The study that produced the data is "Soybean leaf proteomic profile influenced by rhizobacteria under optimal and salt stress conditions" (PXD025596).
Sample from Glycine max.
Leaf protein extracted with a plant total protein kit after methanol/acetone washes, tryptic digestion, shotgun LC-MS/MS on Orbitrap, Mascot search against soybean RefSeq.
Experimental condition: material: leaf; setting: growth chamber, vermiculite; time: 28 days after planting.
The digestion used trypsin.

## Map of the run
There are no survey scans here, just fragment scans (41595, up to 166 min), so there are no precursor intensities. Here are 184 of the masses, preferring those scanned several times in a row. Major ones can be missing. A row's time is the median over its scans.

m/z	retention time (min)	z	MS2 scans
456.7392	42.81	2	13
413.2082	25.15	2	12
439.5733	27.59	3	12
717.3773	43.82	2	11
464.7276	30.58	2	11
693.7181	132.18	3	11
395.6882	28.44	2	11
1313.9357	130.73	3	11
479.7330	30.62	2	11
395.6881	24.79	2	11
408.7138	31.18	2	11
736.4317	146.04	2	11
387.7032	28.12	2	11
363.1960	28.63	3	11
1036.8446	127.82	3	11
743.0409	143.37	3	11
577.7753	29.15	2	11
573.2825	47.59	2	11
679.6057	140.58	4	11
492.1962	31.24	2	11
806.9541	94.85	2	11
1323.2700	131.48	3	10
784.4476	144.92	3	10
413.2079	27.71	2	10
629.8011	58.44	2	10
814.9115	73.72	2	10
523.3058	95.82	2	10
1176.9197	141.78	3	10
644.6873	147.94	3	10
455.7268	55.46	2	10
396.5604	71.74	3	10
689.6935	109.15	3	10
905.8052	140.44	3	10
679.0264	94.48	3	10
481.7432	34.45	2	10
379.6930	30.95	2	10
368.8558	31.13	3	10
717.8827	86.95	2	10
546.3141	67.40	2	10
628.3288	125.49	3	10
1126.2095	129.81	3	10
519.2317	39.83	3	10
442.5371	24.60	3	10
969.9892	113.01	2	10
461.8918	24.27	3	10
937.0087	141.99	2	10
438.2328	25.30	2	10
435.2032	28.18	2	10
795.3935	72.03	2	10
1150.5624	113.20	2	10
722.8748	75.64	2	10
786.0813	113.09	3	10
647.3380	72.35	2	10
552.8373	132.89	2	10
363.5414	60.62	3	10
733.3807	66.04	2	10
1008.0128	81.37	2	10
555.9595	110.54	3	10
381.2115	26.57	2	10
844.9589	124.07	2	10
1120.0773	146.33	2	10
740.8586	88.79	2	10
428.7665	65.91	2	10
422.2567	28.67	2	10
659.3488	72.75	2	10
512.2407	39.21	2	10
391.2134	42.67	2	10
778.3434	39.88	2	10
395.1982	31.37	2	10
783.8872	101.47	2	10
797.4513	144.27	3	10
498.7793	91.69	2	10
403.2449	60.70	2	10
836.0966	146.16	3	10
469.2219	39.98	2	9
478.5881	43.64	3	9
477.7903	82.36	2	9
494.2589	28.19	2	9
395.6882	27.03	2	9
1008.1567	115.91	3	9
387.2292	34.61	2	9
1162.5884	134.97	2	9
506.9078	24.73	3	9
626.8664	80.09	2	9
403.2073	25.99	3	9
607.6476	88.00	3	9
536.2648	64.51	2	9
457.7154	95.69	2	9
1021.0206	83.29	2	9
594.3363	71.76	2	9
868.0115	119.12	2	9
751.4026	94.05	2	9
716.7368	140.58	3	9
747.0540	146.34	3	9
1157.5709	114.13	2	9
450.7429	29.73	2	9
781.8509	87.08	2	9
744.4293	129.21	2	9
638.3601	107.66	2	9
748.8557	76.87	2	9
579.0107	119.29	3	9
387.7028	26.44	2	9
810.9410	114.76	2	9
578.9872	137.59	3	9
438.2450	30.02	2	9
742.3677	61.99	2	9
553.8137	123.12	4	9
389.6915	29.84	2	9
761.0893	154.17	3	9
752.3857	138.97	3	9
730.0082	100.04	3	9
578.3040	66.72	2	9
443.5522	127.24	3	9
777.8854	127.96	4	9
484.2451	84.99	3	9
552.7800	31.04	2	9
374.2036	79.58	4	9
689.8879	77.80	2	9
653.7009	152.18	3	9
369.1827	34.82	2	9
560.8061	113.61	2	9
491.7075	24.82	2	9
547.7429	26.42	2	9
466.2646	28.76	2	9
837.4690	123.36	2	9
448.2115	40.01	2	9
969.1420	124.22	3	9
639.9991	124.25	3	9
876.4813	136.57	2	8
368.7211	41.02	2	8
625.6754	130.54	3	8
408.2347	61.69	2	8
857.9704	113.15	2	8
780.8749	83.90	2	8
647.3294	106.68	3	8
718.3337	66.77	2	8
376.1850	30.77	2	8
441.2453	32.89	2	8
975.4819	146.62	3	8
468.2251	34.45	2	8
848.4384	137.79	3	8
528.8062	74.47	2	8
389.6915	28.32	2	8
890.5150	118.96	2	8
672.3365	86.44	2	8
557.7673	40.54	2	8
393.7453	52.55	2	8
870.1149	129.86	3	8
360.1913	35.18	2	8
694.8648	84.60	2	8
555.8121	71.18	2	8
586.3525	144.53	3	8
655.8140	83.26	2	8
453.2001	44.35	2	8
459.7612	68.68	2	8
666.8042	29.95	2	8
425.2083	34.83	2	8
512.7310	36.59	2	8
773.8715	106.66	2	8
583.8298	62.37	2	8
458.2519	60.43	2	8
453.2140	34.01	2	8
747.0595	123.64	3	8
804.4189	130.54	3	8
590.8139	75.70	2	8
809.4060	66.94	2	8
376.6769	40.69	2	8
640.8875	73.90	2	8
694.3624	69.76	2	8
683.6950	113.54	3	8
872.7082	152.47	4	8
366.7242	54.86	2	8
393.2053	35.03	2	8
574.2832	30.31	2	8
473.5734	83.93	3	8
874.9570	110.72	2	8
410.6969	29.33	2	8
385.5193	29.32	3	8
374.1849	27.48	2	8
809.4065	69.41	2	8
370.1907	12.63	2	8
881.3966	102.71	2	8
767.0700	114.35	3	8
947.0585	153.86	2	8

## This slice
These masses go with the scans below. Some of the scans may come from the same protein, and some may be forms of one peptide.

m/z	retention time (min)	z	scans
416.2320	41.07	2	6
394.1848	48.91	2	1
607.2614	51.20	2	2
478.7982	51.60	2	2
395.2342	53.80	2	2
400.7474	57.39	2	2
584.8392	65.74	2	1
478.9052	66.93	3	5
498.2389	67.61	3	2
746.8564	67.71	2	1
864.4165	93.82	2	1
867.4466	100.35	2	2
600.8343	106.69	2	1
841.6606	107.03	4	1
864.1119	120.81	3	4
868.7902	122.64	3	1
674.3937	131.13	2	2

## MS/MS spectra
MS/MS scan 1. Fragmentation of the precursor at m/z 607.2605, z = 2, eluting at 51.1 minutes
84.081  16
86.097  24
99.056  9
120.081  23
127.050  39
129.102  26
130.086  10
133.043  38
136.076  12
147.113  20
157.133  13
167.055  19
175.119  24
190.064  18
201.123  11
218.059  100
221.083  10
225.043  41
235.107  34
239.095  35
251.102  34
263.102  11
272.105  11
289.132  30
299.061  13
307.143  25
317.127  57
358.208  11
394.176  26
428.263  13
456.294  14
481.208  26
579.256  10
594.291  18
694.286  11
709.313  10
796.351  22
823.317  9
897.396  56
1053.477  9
First choice: C[Carbamidomethyl]GVTSDLSSC[Carbamidomethyl]K, very high, 99%
Source protein: Bifunctional inhibitor/plant lipid transfer protein/seed storage helical domain-containing protein (LOC100820397, A0A0R0JXL2)
Matched peaks: [(84.081, "Imm-K-NH3"), (86.097, "Imm-L/I"), (129.102, "y1-H2O"), (130.086, "y1-NH3"), (133.043, "a1"), (147.113, "y1"), (190.064, "a2"), (201.123, "internal VT"), (218.059, "b2"), (289.132, "a3"), (307.143, "y2"), (317.127, "b3"), (394.176, "y3"), (481.208, "y4"), (594.291, "y5"), (709.313, "y6"), (796.351, "y7"), (897.396, "y8")]

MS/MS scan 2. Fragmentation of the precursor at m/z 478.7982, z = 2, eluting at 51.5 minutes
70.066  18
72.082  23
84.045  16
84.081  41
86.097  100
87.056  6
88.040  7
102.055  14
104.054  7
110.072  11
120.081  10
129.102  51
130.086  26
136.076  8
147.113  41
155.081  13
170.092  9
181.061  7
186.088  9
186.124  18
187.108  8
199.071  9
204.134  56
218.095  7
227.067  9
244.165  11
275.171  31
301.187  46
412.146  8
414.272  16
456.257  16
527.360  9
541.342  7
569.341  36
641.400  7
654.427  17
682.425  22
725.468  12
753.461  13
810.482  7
First choice: RAVELIAGK, very high, 99%
Source protein: DUF642 domain-containing protein (LOC100813910, I1MWQ0)
Matched peaks: [(72.082, "Imm-V"), (84.045, "Imm-E-H2O"), (84.081, "Imm-K-NH3"), (86.097, "Imm-L/I"), (102.055, "Imm-E"), (129.102, "y1-H2O"), (130.086, "y1-NH3"), (147.113, "y1"), (186.124, "y2-H2O"), (187.108, "y2-NH3"), (204.134, "y2"), (275.171, "y3"), (456.257, "b4"), (541.342, "a5"), (569.341, "b5"), (654.427, "a6"), (682.425, "b6"), (725.468, "a7"), (753.461, "b7"), (810.482, "b8")]

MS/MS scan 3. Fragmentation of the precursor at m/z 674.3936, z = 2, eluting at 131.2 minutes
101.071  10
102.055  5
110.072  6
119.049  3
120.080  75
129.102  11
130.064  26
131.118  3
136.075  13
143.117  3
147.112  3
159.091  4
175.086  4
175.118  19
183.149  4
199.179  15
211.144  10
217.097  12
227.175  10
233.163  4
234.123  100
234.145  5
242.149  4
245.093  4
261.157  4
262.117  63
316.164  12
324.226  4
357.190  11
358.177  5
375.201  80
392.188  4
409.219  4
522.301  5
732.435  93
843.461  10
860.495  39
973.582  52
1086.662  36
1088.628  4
First choice: NFLLQPLLSFR, very high, 99%
Source protein: Alpha-L-arabinofuranosidase B arabinose-binding domain-containing protein (LOC100781521, K7LPJ3)
Matched peaks: [(101.071, "Imm-Q"), (120.080, "Imm-F"), (175.118, "y1"), (183.149, "internal PL-CO"), (199.179, "internal LL-CO"), (211.144, "internal PL"), (227.175, "internal LL"), (233.163, "internal FL-CO"), (234.123, "a2"), (242.149, "internal LQ"), (245.093, "b2-NH3"), (261.157, "internal FL"), (262.117, "b2"), (324.226, "internal PLL"), (357.190, "b3-H2O"), (358.177, "b3-NH3"), (375.201, "b3"), (392.188, "y3-NH3"), (409.219, "y3"), (522.301, "y4"), (732.435, "y6"), (843.461, "y7-NH3"), (860.495, "y7"), (973.582, "y8"), (1086.662, "y9")]

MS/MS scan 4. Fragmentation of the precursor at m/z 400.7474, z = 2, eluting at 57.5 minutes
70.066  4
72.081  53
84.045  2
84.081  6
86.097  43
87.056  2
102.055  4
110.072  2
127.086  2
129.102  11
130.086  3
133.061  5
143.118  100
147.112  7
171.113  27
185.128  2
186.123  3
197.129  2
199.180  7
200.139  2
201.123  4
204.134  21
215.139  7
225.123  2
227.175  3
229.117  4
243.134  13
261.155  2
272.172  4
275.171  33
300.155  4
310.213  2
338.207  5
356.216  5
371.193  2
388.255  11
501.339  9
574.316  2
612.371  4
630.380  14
Relative to scan 2, the neutral mass is about 156.10 Da lighter. Shared peaks include scan 2's y1, y2 and y3. Shifted by that mass: that scan's b4 to 300.155 (b3 here).
First choice: AVELIAGK, very high, 99%
Source protein: DUF642 domain-containing protein (LOC100813910, I1MWQ0)
Matched peaks: [(72.081, "Imm-V"), (84.045, "Imm-E-H2O"), (84.081, "Imm-K-NH3"), (86.097, "Imm-L/I"), (102.055, "Imm-E"), (129.102, "y1-H2O"), (130.086, "y1-NH3"), (143.118, "a2"), (147.112, "y1"), (171.113, "b2"), (185.128, "internal IA"), (186.123, "y2-H2O"), (199.180, "internal LI-CO"), (201.123, "internal VE-CO"), (204.134, "y2"), (215.139, "internal EL-CO"), (225.123, "internal EL-H2O"), (227.175, "internal LI"), (229.117, "internal VE"), (243.134, "internal EL"), (275.171, "y3"), (300.155, "b3"), (338.207, "internal ELI-H2O"), (356.216, "internal ELI"), (388.255, "y4"), (501.339, "y5"), (612.371, "y6-H2O"), (630.380, "y6")]

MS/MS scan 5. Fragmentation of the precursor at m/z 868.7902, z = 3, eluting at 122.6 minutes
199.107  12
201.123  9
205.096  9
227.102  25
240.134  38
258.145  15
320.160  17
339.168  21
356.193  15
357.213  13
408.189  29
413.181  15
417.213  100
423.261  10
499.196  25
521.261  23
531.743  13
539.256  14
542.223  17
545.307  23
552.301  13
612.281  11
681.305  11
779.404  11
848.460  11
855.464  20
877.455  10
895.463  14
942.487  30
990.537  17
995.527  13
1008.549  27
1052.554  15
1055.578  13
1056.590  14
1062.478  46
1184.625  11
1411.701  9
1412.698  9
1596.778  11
First choice: GTVVIGGSHSIPEWEISGFVEYIK, high, 90%
Source protein: a variant or close relative of DUF642 domain-containing protein (LOC100813910, I1MWQ0)
Matched peaks: [(240.134, "b3-H2O"), (258.145, "b3"), (357.213, "b4"), (413.181, "internal PEW"), (423.261, "y3"), (542.223, "internal PEWE"), (552.301, "y4"), (855.464, "y7"), (877.455, "b10-H2O"), (895.463, "b10"), (942.487, "y8"), (990.537, "b11-H2O"), (1008.549, "b11"), (1055.578, "y9"), (1056.590, "y9 13C"), (1184.625, "y10"), (1596.778, "y13")]

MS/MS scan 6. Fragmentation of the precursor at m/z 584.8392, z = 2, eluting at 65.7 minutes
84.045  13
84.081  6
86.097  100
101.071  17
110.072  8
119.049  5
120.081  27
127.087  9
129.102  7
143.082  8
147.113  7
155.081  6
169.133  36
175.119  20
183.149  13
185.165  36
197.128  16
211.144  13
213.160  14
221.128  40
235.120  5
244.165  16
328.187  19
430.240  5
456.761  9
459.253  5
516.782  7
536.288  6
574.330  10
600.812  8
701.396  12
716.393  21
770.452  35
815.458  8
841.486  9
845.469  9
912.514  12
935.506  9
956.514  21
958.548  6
First choice: LVDAPVSGGVVR, high, 90%
Source protein: Ketose-bisphosphate aldolase class-II family protein (LOC100779987, K7L0V1)
Matched peaks: [(86.097, "Imm-L/I"), (169.133, "internal PV-CO"), (175.119, "y1"), (185.165, "a2"), (197.128, "internal PV"), (213.160, "b2"), (328.187, "b3"), (574.330, "y6"), (770.452, "y8"), (841.486, "y9"), (956.514, "y10")]
Probable second peptide in the scan: AALPVGTVSGAPK/2 at m/z 584.34, with b2 143.082, y1 147.113, y2 244.165, y5 459.253, y8 716.393, y9 815.458, y10 912.514

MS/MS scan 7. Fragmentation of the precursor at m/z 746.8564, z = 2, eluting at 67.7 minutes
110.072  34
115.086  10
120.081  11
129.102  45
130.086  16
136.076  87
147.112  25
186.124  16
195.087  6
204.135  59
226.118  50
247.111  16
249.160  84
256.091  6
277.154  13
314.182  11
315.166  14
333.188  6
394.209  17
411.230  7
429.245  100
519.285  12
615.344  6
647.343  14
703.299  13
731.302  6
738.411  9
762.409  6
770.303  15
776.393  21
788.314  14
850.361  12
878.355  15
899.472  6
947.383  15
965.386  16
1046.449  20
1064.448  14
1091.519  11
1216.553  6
First choice: YIDSDHFSVPQGK, very high, 99%
Source protein: DUF642 domain-containing protein (LOC100813910, I1MWQ0)
Matched peaks: [(110.072, "Imm-H"), (120.081, "Imm-F"), (129.102, "y1-H2O"), (130.086, "y1-NH3"), (136.076, "Imm-Y"), (147.112, "y1"), (186.124, "y2-H2O"), (204.135, "y2"), (226.118, "internal PQ"), (249.160, "a2"), (277.154, "b2"), (314.182, "y3-H2O"), (315.166, "y3-NH3"), (429.245, "y4"), (615.344, "y6"), (703.299, "a6"), (731.302, "b6"), (762.409, "y7"), (878.355, "b7"), (899.472, "y8"), (947.383, "b8-H2O"), (965.386, "b8"), (1046.449, "b9-H2O"), (1064.448, "b9"), (1216.553, "y11")]

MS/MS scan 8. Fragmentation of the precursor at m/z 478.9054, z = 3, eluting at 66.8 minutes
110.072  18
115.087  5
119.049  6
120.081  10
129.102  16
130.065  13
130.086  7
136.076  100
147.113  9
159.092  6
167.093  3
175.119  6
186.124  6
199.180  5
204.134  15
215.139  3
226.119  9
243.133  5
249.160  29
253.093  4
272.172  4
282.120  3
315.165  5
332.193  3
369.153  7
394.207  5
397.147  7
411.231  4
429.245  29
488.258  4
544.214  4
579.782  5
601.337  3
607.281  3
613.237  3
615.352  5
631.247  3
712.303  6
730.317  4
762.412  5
First choice: YIDSGHFSVPQGK, very high, 99%
Source protein: a variant or close relative of DUF642 domain-containing protein (LOC100813910, I1MWQ0)
Matched peaks: [(110.072, "Imm-H"), (120.081, "Imm-F"), (129.102, "y1-H2O"), (130.086, "y1-NH3"), (136.076, "Imm-Y"), (147.113, "y1"), (186.124, "y2-H2O"), (204.134, "y2"), (226.119, "internal PQ"), (249.160, "a2"), (282.120, "internal SGH"), (315.165, "y3-NH3"), (332.193, "y3"), (397.147, "internal DSGH"), (429.245, "y4"), (579.782, "y11++"), (607.281, "b11-H2O++"), (615.352, "y6"), (762.412, "y7")]

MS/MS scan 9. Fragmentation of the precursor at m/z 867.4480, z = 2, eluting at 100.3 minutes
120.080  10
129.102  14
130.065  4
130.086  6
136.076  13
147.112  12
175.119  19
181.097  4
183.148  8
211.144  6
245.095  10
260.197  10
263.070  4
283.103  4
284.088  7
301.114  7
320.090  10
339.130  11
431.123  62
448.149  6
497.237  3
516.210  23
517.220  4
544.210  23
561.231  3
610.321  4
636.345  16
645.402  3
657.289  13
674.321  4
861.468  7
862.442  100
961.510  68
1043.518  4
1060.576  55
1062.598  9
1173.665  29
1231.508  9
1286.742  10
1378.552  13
First choice: QGDM[Oxidation]LLVVPEGAYAVR, very high, 99%
Source protein: DUF642 domain-containing protein (LOC100813910, I1MWQ0)
Matched peaks: [(136.076, "Imm-Y"), (175.119, "y1"), (263.070, "internal DM[Oxidation]"), (283.103, "b3-H2O"), (284.088, "b3-NH3"), (301.114, "b3"), (320.090, "internal GDM[Oxidation]"), (431.123, "b4-NH3"), (448.149, "b4"), (497.237, "b5-CH4SO"), (544.210, "b5-NH3"), (561.231, "b5"), (610.321, "b6-CH4SO"), (636.345, "y6"), (657.289, "b6-NH3"), (674.321, "b6"), (862.442, "y8"), (961.510, "y9"), (1060.576, "y10"), (1173.665, "y11"), (1286.742, "y12")]

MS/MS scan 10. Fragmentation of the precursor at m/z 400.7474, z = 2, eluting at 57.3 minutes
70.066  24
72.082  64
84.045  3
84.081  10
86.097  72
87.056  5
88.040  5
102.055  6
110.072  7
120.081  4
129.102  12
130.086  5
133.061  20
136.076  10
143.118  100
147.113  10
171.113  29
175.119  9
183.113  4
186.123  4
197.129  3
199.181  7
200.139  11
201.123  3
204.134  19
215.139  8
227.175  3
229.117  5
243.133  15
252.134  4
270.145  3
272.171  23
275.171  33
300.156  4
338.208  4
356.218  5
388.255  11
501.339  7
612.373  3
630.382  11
Same precursor as scan 4 and at about the same time. Shared peaks include scan 4's b2, b3, y1, y2, y3, y4, y5 and y6.
First choice: AVELIAGK, very high, 99%
Source protein: DUF642 domain-containing protein (LOC100813910, I1MWQ0)
Matched peaks: [(72.082, "Imm-V"), (84.045, "Imm-E-H2O"), (84.081, "Imm-K-NH3"), (86.097, "Imm-L/I"), (102.055, "Imm-E"), (129.102, "y1-H2O"), (130.086, "y1-NH3"), (143.118, "a2"), (147.113, "y1"), (171.113, "b2"), (186.123, "y2-H2O"), (199.181, "internal LI-CO"), (201.123, "internal VE-CO"), (204.134, "y2"), (215.139, "internal EL-CO"), (227.175, "internal LI"), (229.117, "internal VE"), (243.133, "internal EL"), (275.171, "y3"), (300.156, "b3"), (338.208, "internal ELI-H2O"), (356.218, "internal ELI"), (388.255, "y4"), (501.339, "y5"), (612.373, "y6-H2O"), (630.382, "y6")]

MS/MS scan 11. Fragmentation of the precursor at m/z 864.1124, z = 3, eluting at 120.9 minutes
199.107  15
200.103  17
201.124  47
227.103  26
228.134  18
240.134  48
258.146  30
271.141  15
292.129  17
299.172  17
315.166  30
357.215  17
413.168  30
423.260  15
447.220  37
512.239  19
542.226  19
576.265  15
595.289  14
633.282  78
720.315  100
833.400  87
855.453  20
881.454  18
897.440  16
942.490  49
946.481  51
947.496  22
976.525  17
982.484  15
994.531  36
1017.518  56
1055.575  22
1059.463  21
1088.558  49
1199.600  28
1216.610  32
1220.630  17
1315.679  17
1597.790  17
First choice: GTVVVGGSHSIPEWEISGFVEYIK, high, 90%
Source protein: DUF642 domain-containing protein (LOC100813910, I1MWQ0)
Matched peaks: [(240.134, "b3-H2O"), (258.146, "b3"), (292.129, "internal SGF"), (357.215, "b4"), (423.260, "y3"), (542.226, "internal PEWE"), (855.453, "y7"), (881.454, "b10"), (942.490, "y8"), (976.525, "b11-H2O"), (994.531, "b11"), (1055.575, "y9"), (1216.610, "y22++"), (1220.630, "b13")]

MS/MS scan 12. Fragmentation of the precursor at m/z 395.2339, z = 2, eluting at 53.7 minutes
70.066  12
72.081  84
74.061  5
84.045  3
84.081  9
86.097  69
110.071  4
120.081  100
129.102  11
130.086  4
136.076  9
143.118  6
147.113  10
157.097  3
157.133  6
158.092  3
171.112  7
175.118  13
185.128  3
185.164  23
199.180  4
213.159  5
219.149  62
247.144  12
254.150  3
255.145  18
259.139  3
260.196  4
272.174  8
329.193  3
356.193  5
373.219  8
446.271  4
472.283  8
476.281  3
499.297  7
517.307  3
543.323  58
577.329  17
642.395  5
First choice: FVAVTPR, very high, 99%
Source protein: DUF642 domain-containing protein (LOC100813910, I1MWQ0)
Matched peaks: [(70.066, "Imm-P"), (72.081, "Imm-V"), (74.061, "Imm-T"), (120.081, "Imm-F"), (143.118, "internal VA-CO"), (158.092, "y1-NH3"), (171.112, "internal VA"), (175.118, "y1"), (219.149, "a2"), (247.144, "b2"), (255.145, "y2-NH3"), (272.174, "y2"), (356.193, "y3-NH3"), (373.219, "y3"), (472.283, "y4"), (543.323, "y5"), (642.395, "y6")]

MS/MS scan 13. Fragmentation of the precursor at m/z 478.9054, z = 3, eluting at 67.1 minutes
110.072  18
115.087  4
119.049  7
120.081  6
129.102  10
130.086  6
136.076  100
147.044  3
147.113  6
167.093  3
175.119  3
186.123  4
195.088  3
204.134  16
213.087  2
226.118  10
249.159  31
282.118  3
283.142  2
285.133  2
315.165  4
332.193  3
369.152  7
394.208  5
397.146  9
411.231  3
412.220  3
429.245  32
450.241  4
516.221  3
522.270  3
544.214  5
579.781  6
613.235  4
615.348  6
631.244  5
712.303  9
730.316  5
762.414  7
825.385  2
The same precursor as scan 8 and at about the same time. The peaks in common include that scan's y1, y2, y3, y4, y6, y7 and y11++.
First choice: YIDSGHFSVPQGK, very high, 99%
Source protein: a variant or close relative of DUF642 domain-containing protein (LOC100813910, I1MWQ0)
Matched peaks: [(110.072, "Imm-H"), (120.081, "Imm-F"), (129.102, "y1-H2O"), (130.086, "y1-NH3"), (136.076, "Imm-Y"), (147.113, "y1"), (167.093, "internal GH-CO"), (186.123, "y2-H2O"), (195.088, "internal GH"), (204.134, "y2"), (226.118, "internal PQ"), (249.159, "a2"), (282.118, "internal SGH"), (283.142, "internal PQG"), (285.133, "internal HF"), (315.165, "y3-NH3"), (332.193, "y3"), (397.146, "internal DSGH"), (412.220, "y4-NH3"), (429.245, "y4"), (450.241, "y8++"), (522.270, "y10++"), (579.781, "y11++"), (615.348, "y6"), (762.414, "y7")]

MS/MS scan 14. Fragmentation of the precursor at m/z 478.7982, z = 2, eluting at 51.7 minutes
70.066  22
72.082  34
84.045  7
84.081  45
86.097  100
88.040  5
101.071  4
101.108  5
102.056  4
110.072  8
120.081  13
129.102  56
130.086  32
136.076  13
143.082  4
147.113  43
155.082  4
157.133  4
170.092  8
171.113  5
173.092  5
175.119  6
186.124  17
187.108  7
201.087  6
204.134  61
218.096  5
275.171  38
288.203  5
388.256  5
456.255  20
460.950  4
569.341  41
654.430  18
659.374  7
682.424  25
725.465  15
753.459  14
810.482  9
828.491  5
The same precursor as scan 2 and at about the same time. The peaks in common include scan 2's b4, b5, b6, b7, b8, y1, y2 and y3.
First choice: RAVELIAGK, very high, 99%
Source protein: DUF642 domain-containing protein (LOC100813910, I1MWQ0)
Matched peaks: [(72.082, "Imm-V"), (84.045, "Imm-E-H2O"), (84.081, "Imm-K-NH3"), (86.097, "Imm-L/I"), (101.108, "Imm-K"), (102.056, "Imm-E"), (129.102, "y1-H2O"), (130.086, "y1-NH3"), (147.113, "y1"), (171.113, "internal AV"), (186.124, "y2-H2O"), (187.108, "y2-NH3"), (204.134, "y2"), (275.171, "y3"), (388.256, "y4"), (456.255, "b4"), (569.341, "b5"), (654.430, "a6"), (682.424, "b6"), (725.465, "a7"), (753.459, "b7"), (810.482, "b8")]

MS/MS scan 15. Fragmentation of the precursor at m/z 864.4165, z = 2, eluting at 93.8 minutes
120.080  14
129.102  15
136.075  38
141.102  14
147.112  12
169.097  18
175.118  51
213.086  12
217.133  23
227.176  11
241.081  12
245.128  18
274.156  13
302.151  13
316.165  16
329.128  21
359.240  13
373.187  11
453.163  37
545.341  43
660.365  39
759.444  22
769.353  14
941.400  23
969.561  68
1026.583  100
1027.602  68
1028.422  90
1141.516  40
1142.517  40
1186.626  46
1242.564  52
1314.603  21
First choice: EEDPAC[Carbamidomethyl]GPLVDSVALR, very high, 99%
Source protein: DUF642 domain-containing protein (LOC100813910, I1MWQ0)
Matched peaks: [(141.102, "internal PA-CO"), (169.097, "internal PA"), (175.118, "y1"), (213.086, "internal DP"), (241.081, "b2-H2O"), (329.128, "internal PAC[Carbamidomethyl]"), (359.240, "y3"), (453.163, "b4-H2O"), (545.341, "y5"), (660.365, "y6"), (759.444, "y7"), (969.561, "y9"), (1026.583, "y10"), (1186.626, "y11")]

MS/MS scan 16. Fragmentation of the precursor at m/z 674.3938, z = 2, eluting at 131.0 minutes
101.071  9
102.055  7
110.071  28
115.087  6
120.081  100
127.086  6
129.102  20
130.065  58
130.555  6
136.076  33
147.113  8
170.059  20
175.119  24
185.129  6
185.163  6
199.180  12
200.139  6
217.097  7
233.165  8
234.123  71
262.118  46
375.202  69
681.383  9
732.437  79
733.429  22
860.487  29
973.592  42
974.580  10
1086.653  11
The same precursor as scan 3 and at about the same time. The peaks in common include scan 3's b2, b3, y1, y6, y7, y8 and y9.
First choice: NFLLQPLLSFR, very high, 99%
Source protein: Alpha-L-arabinofuranosidase B arabinose-binding domain-containing protein (LOC100781521, K7LPJ3)
Matched peaks: [(101.071, "Imm-Q"), (120.081, "Imm-F"), (175.119, "y1"), (234.123, "a2"), (262.118, "b2"), (375.202, "b3"), (732.437, "y6"), (860.487, "y7"), (973.592, "y8"), (1086.653, "y9")]

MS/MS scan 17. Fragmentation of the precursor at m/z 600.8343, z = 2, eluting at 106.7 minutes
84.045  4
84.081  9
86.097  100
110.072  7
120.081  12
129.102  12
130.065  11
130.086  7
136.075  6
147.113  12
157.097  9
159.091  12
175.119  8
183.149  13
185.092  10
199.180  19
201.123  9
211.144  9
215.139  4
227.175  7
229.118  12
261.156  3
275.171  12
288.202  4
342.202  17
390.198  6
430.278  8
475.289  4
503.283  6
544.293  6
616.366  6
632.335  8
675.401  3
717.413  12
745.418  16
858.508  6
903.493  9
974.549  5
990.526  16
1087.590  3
First choice: LPSWTLLDGAK, very high, 99%
Source protein: Alpha-L-arabinofuranosidase B arabinose-binding domain-containing protein (LOC100781521, K7LPJ3)
Matched peaks: [(84.081, "Imm-K-NH3"), (86.097, "Imm-L/I"), (129.102, "y1-H2O"), (130.086, "y1-NH3"), (147.113, "y1"), (157.097, "internal PS-CO"), (159.091, "Imm-W"), (183.149, "a2"), (185.092, "internal PS"), (199.180, "internal LL-CO"), (201.123, "y2-NH3"), (211.144, "b2"), (215.139, "internal TL"), (227.175, "internal LL"), (275.171, "y3"), (390.198, "y4"), (503.283, "y5"), (544.293, "y10++"), (616.366, "y6"), (717.413, "y7"), (903.493, "y8"), (990.526, "y9")]
Probable second peptide in the scan: LDLILSDAALR/2 at m/z 600.35, with y1 175.119, b2 229.118, y2 288.202, b3 342.202, y4 430.278, y6 632.335, y7 745.418, y8 858.508

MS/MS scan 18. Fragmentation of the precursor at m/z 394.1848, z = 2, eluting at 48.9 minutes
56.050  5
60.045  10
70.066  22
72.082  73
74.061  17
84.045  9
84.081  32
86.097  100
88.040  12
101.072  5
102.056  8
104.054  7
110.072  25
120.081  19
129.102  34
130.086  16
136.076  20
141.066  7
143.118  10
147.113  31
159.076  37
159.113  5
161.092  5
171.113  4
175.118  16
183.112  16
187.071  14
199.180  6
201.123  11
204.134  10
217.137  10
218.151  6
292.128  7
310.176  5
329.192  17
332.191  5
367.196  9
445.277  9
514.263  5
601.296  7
First choice: DASFGYK, very high, 99%
Source protein: Ketose-bisphosphate aldolase class-II family protein (LOC100779987, K7L0V1)
Matched peaks: [(60.045, "Imm-S"), (84.081, "Imm-K-NH3"), (88.040, "a1"), (120.081, "Imm-F"), (129.102, "y1-H2O"), (130.086, "y1-NH3"), (136.076, "Imm-Y"), (147.113, "y1"), (159.076, "a2"), (187.071, "b2"), (292.128, "internal SFG"), (310.176, "y2"), (367.196, "y3"), (514.263, "y4"), (601.296, "y5")]

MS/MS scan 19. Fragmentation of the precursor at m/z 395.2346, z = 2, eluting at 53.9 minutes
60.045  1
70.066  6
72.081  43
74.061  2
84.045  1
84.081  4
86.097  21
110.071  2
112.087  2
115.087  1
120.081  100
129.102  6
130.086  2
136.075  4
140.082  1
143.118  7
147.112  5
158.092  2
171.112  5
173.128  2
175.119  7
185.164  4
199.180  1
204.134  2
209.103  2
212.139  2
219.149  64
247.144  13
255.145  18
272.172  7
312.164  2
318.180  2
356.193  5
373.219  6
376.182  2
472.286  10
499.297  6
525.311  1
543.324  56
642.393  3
The same precursor as scan 12 and at about the same time. Recurring here: scan 12's b2, y1, y2, y3, y4, y5 and y6.
First choice: FVAVTPR, very high, 99%
Source protein: DUF642 domain-containing protein (LOC100813910, I1MWQ0)
Matched peaks: [(70.066, "Imm-P"), (72.081, "Imm-V"), (74.061, "Imm-T"), (112.087, "Imm-R-NH3"), (120.081, "Imm-F"), (143.118, "internal VA-CO"), (158.092, "y1-NH3"), (171.112, "internal VA"), (175.119, "y1"), (219.149, "a2"), (247.144, "b2"), (255.145, "y2-NH3"), (272.172, "y2"), (318.180, "b3"), (356.193, "y3-NH3"), (373.219, "y3"), (472.286, "y4"), (525.311, "y5-H2O"), (543.324, "y5"), (642.393, "y6")]

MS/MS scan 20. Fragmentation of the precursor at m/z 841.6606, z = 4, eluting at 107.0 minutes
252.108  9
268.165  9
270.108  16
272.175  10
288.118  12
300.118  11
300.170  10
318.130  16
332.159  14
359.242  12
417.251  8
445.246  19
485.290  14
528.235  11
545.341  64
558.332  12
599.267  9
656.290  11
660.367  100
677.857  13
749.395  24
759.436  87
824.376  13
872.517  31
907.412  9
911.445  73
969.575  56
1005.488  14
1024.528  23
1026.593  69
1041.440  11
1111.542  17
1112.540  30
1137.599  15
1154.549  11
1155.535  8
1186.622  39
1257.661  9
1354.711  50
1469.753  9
Compared with scan 15, this peptide measures about 1635.79 Da heavier. Recurring here: scan 15's y3, y5, y6, y7, y9, y10 and y11.
First choice: AESETVEMLIHNPGKEEDPAC[Carbamidomethyl]GPLVDSVALR, high, 90%
Source protein: DUF642 domain-containing protein (LOC100813910, I1MWQ0)
Matched peaks: [(252.108, "internal HN"), (268.165, "internal GPL"), (270.108, "b3-H2O"), (288.118, "b3"), (300.118, "internal SET-H2O"), (318.130, "internal SET"), (359.242, "y3"), (485.290, "y9++"), (545.341, "y5"), (599.267, "b6-H2O"), (656.290, "internal PGKEED"), (660.367, "y6"), (677.857, "y13++"), (759.436, "y7"), (872.517, "y8"), (969.575, "y9"), (1005.488, "y19++"), (1026.593, "y10"), (1186.622, "y11"), (1257.661, "y12"), (1354.711, "y13"), (1469.753, "y14")]

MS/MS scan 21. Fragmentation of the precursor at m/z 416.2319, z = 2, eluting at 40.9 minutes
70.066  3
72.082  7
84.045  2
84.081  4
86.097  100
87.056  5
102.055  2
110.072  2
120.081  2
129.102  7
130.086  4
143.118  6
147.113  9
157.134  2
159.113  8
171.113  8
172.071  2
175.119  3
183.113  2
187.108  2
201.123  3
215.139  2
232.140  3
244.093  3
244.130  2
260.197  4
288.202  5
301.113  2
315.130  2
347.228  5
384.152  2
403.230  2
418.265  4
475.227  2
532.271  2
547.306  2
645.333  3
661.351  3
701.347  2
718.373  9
First choice: LGNEASIK, very high, 99%
Source protein: DUF642 domain-containing protein (LOC100813910, I1MWQ0)
Matched peaks: [(84.045, "Imm-E-H2O"), (84.081, "Imm-K-NH3"), (86.097, "Imm-L/I"), (87.056, "Imm-N"), (102.055, "Imm-E"), (129.102, "y1-H2O"), (130.086, "y1-NH3"), (143.118, "a2"), (147.113, "y1"), (171.113, "b2"), (172.071, "internal GN"), (201.123, "y4-NH3++"), (244.093, "internal NE"), (260.197, "y2"), (301.113, "internal GNE"), (315.130, "internal NEA"), (347.228, "y3"), (418.265, "y4"), (547.306, "y5"), (661.351, "y6"), (701.347, "y7-NH3"), (718.373, "y7")]

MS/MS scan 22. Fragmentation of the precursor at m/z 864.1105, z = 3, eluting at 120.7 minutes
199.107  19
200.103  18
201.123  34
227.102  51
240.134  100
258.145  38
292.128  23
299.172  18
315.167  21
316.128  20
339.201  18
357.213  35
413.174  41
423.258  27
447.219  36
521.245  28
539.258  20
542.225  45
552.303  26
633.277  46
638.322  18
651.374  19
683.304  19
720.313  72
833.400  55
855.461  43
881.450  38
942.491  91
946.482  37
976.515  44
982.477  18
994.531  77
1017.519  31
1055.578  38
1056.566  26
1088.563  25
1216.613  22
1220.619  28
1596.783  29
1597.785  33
Same precursor as scan 11 and at about the same time. Recurring here: that scan's b10, b11, b13, y3, y7, y8, y9 and y22++.
First choice: GTVVVGGSHSIPEWEISGFVEYIK, very high, 99%
Source protein: DUF642 domain-containing protein (LOC100813910, I1MWQ0)
Matched peaks: [(199.107, "internal PE-CO"), (201.123, "internal TV"), (227.102, "internal PE"), (240.134, "b3-H2O"), (258.145, "b3"), (292.128, "internal SGF"), (316.128, "internal EW"), (339.201, "b4-H2O"), (357.213, "b4"), (423.258, "y3"), (542.225, "internal PEWE"), (552.303, "y4"), (651.374, "y5"), (855.461, "y7"), (881.450, "b10"), (942.491, "y8"), (976.515, "b11-H2O"), (994.531, "b11"), (1055.578, "y9"), (1216.613, "y22++"), (1220.619, "b13"), (1596.783, "y13"), (1597.785, "y13 13C")]

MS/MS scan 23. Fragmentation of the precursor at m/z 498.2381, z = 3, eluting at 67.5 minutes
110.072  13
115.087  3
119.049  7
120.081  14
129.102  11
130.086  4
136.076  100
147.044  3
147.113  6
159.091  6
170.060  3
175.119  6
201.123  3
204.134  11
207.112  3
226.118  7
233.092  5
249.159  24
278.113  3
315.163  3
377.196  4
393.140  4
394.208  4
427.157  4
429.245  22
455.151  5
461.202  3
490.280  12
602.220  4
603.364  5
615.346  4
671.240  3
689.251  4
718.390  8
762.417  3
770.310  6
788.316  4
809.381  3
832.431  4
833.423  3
The same neutral mass as scan 7, at another charge and at about the same time. Shared peaks include scan 7's y1, y2, y4, y6 and y7.
First choice: YIDSDHFSVPQGK, high, 90%
Source protein: DUF642 domain-containing protein (LOC100813910, I1MWQ0)
Matched peaks: [(110.072, "Imm-H"), (120.081, "Imm-F"), (129.102, "y1-H2O"), (130.086, "y1-NH3"), (136.076, "Imm-Y"), (147.113, "y1"), (204.134, "y2"), (226.118, "internal PQ"), (249.159, "a2"), (315.163, "y3-NH3"), (429.245, "y4"), (455.151, "internal DSDH"), (461.202, "b4-H2O"), (615.346, "y6"), (762.417, "y7")]

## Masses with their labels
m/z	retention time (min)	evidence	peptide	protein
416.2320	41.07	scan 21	LGNEASIK	DUF642 domain-containing protein (I1MWQ0)
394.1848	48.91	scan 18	DASFGYK	Ketose-bisphosphate aldolase class-II family protein (K7L0V1)
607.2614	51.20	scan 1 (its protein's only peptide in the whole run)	C[Carbamidomethyl]GVTSDLSSC[Carbamidomethyl]K	Bifunctional inhibitor/plant lipid transfer protein/seed storage helical domain-containing protein (A0A0R0JXL2) (rests on one peptide)
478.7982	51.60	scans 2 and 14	RAVELIAGK	DUF642 domain-containing protein (I1MWQ0)
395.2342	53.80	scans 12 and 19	FVAVTPR	DUF642 domain-containing protein (I1MWQ0)
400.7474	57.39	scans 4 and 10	AVELIAGK	DUF642 domain-containing protein (I1MWQ0)
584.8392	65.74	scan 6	LVDAPVSGGVVR	Ketose-bisphosphate aldolase class-II family protein (K7L0V1)
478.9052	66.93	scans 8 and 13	YIDSGHFSVPQGK	a variant or close relative of DUF642 domain-containing protein (I1MWQ0)
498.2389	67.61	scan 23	YIDSDHFSVPQGK	DUF642 domain-containing protein (I1MWQ0)
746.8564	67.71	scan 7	YIDSDHFSVPQGK	DUF642 domain-containing protein (I1MWQ0)
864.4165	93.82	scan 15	EEDPAC[Carbamidomethyl]GPLVDSVALR	DUF642 domain-containing protein (I1MWQ0)
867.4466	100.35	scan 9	QGDM[Oxidation]LLVVPEGAYAVR	DUF642 domain-containing protein (I1MWQ0)
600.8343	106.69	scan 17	LPSWTLLDGAK	Alpha-L-arabinofuranosidase B arabinose-binding domain-containing protein (K7LPJ3)
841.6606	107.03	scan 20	AESETVEMLIHNPGKEEDPAC[Carbamidomethyl]GPLVDSVALR	DUF642 domain-containing protein (I1MWQ0)
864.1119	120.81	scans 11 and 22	GTVVVGGSHSIPEWEISGFVEYIK	DUF642 domain-containing protein (I1MWQ0)
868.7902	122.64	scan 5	GTVVIGGSHSIPEWEISGFVEYIK	a variant or close relative of DUF642 domain-containing protein (I1MWQ0)
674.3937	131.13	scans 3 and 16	NFLLQPLLSFR	Alpha-L-arabinofuranosidase B arabinose-binding domain-containing protein (K7LPJ3)

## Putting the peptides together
- Scans 2, 4, 5, 7, 8, 9, 10, 11, 12, 13, 14, 15, 19, 20, 21, 22 and 23: 11 peptides of DUF642 domain-containing protein (LOC100813910, I1MWQ0) or of its close relatives.
- Scans 3, 16 and 17: 2 peptides of Alpha-L-arabinofuranosidase B arabinose-binding domain-containing protein (LOC100781521, K7LPJ3). These scans cover residues 573-583 and 848-858 of its 870 residues.
- Scans 6 and 18: 2 peptides of Ketose-bisphosphate aldolase class-II family protein (LOC100779987, K7L0V1). These scans cover residues 440-451 and 800-806 of its 1376 residues.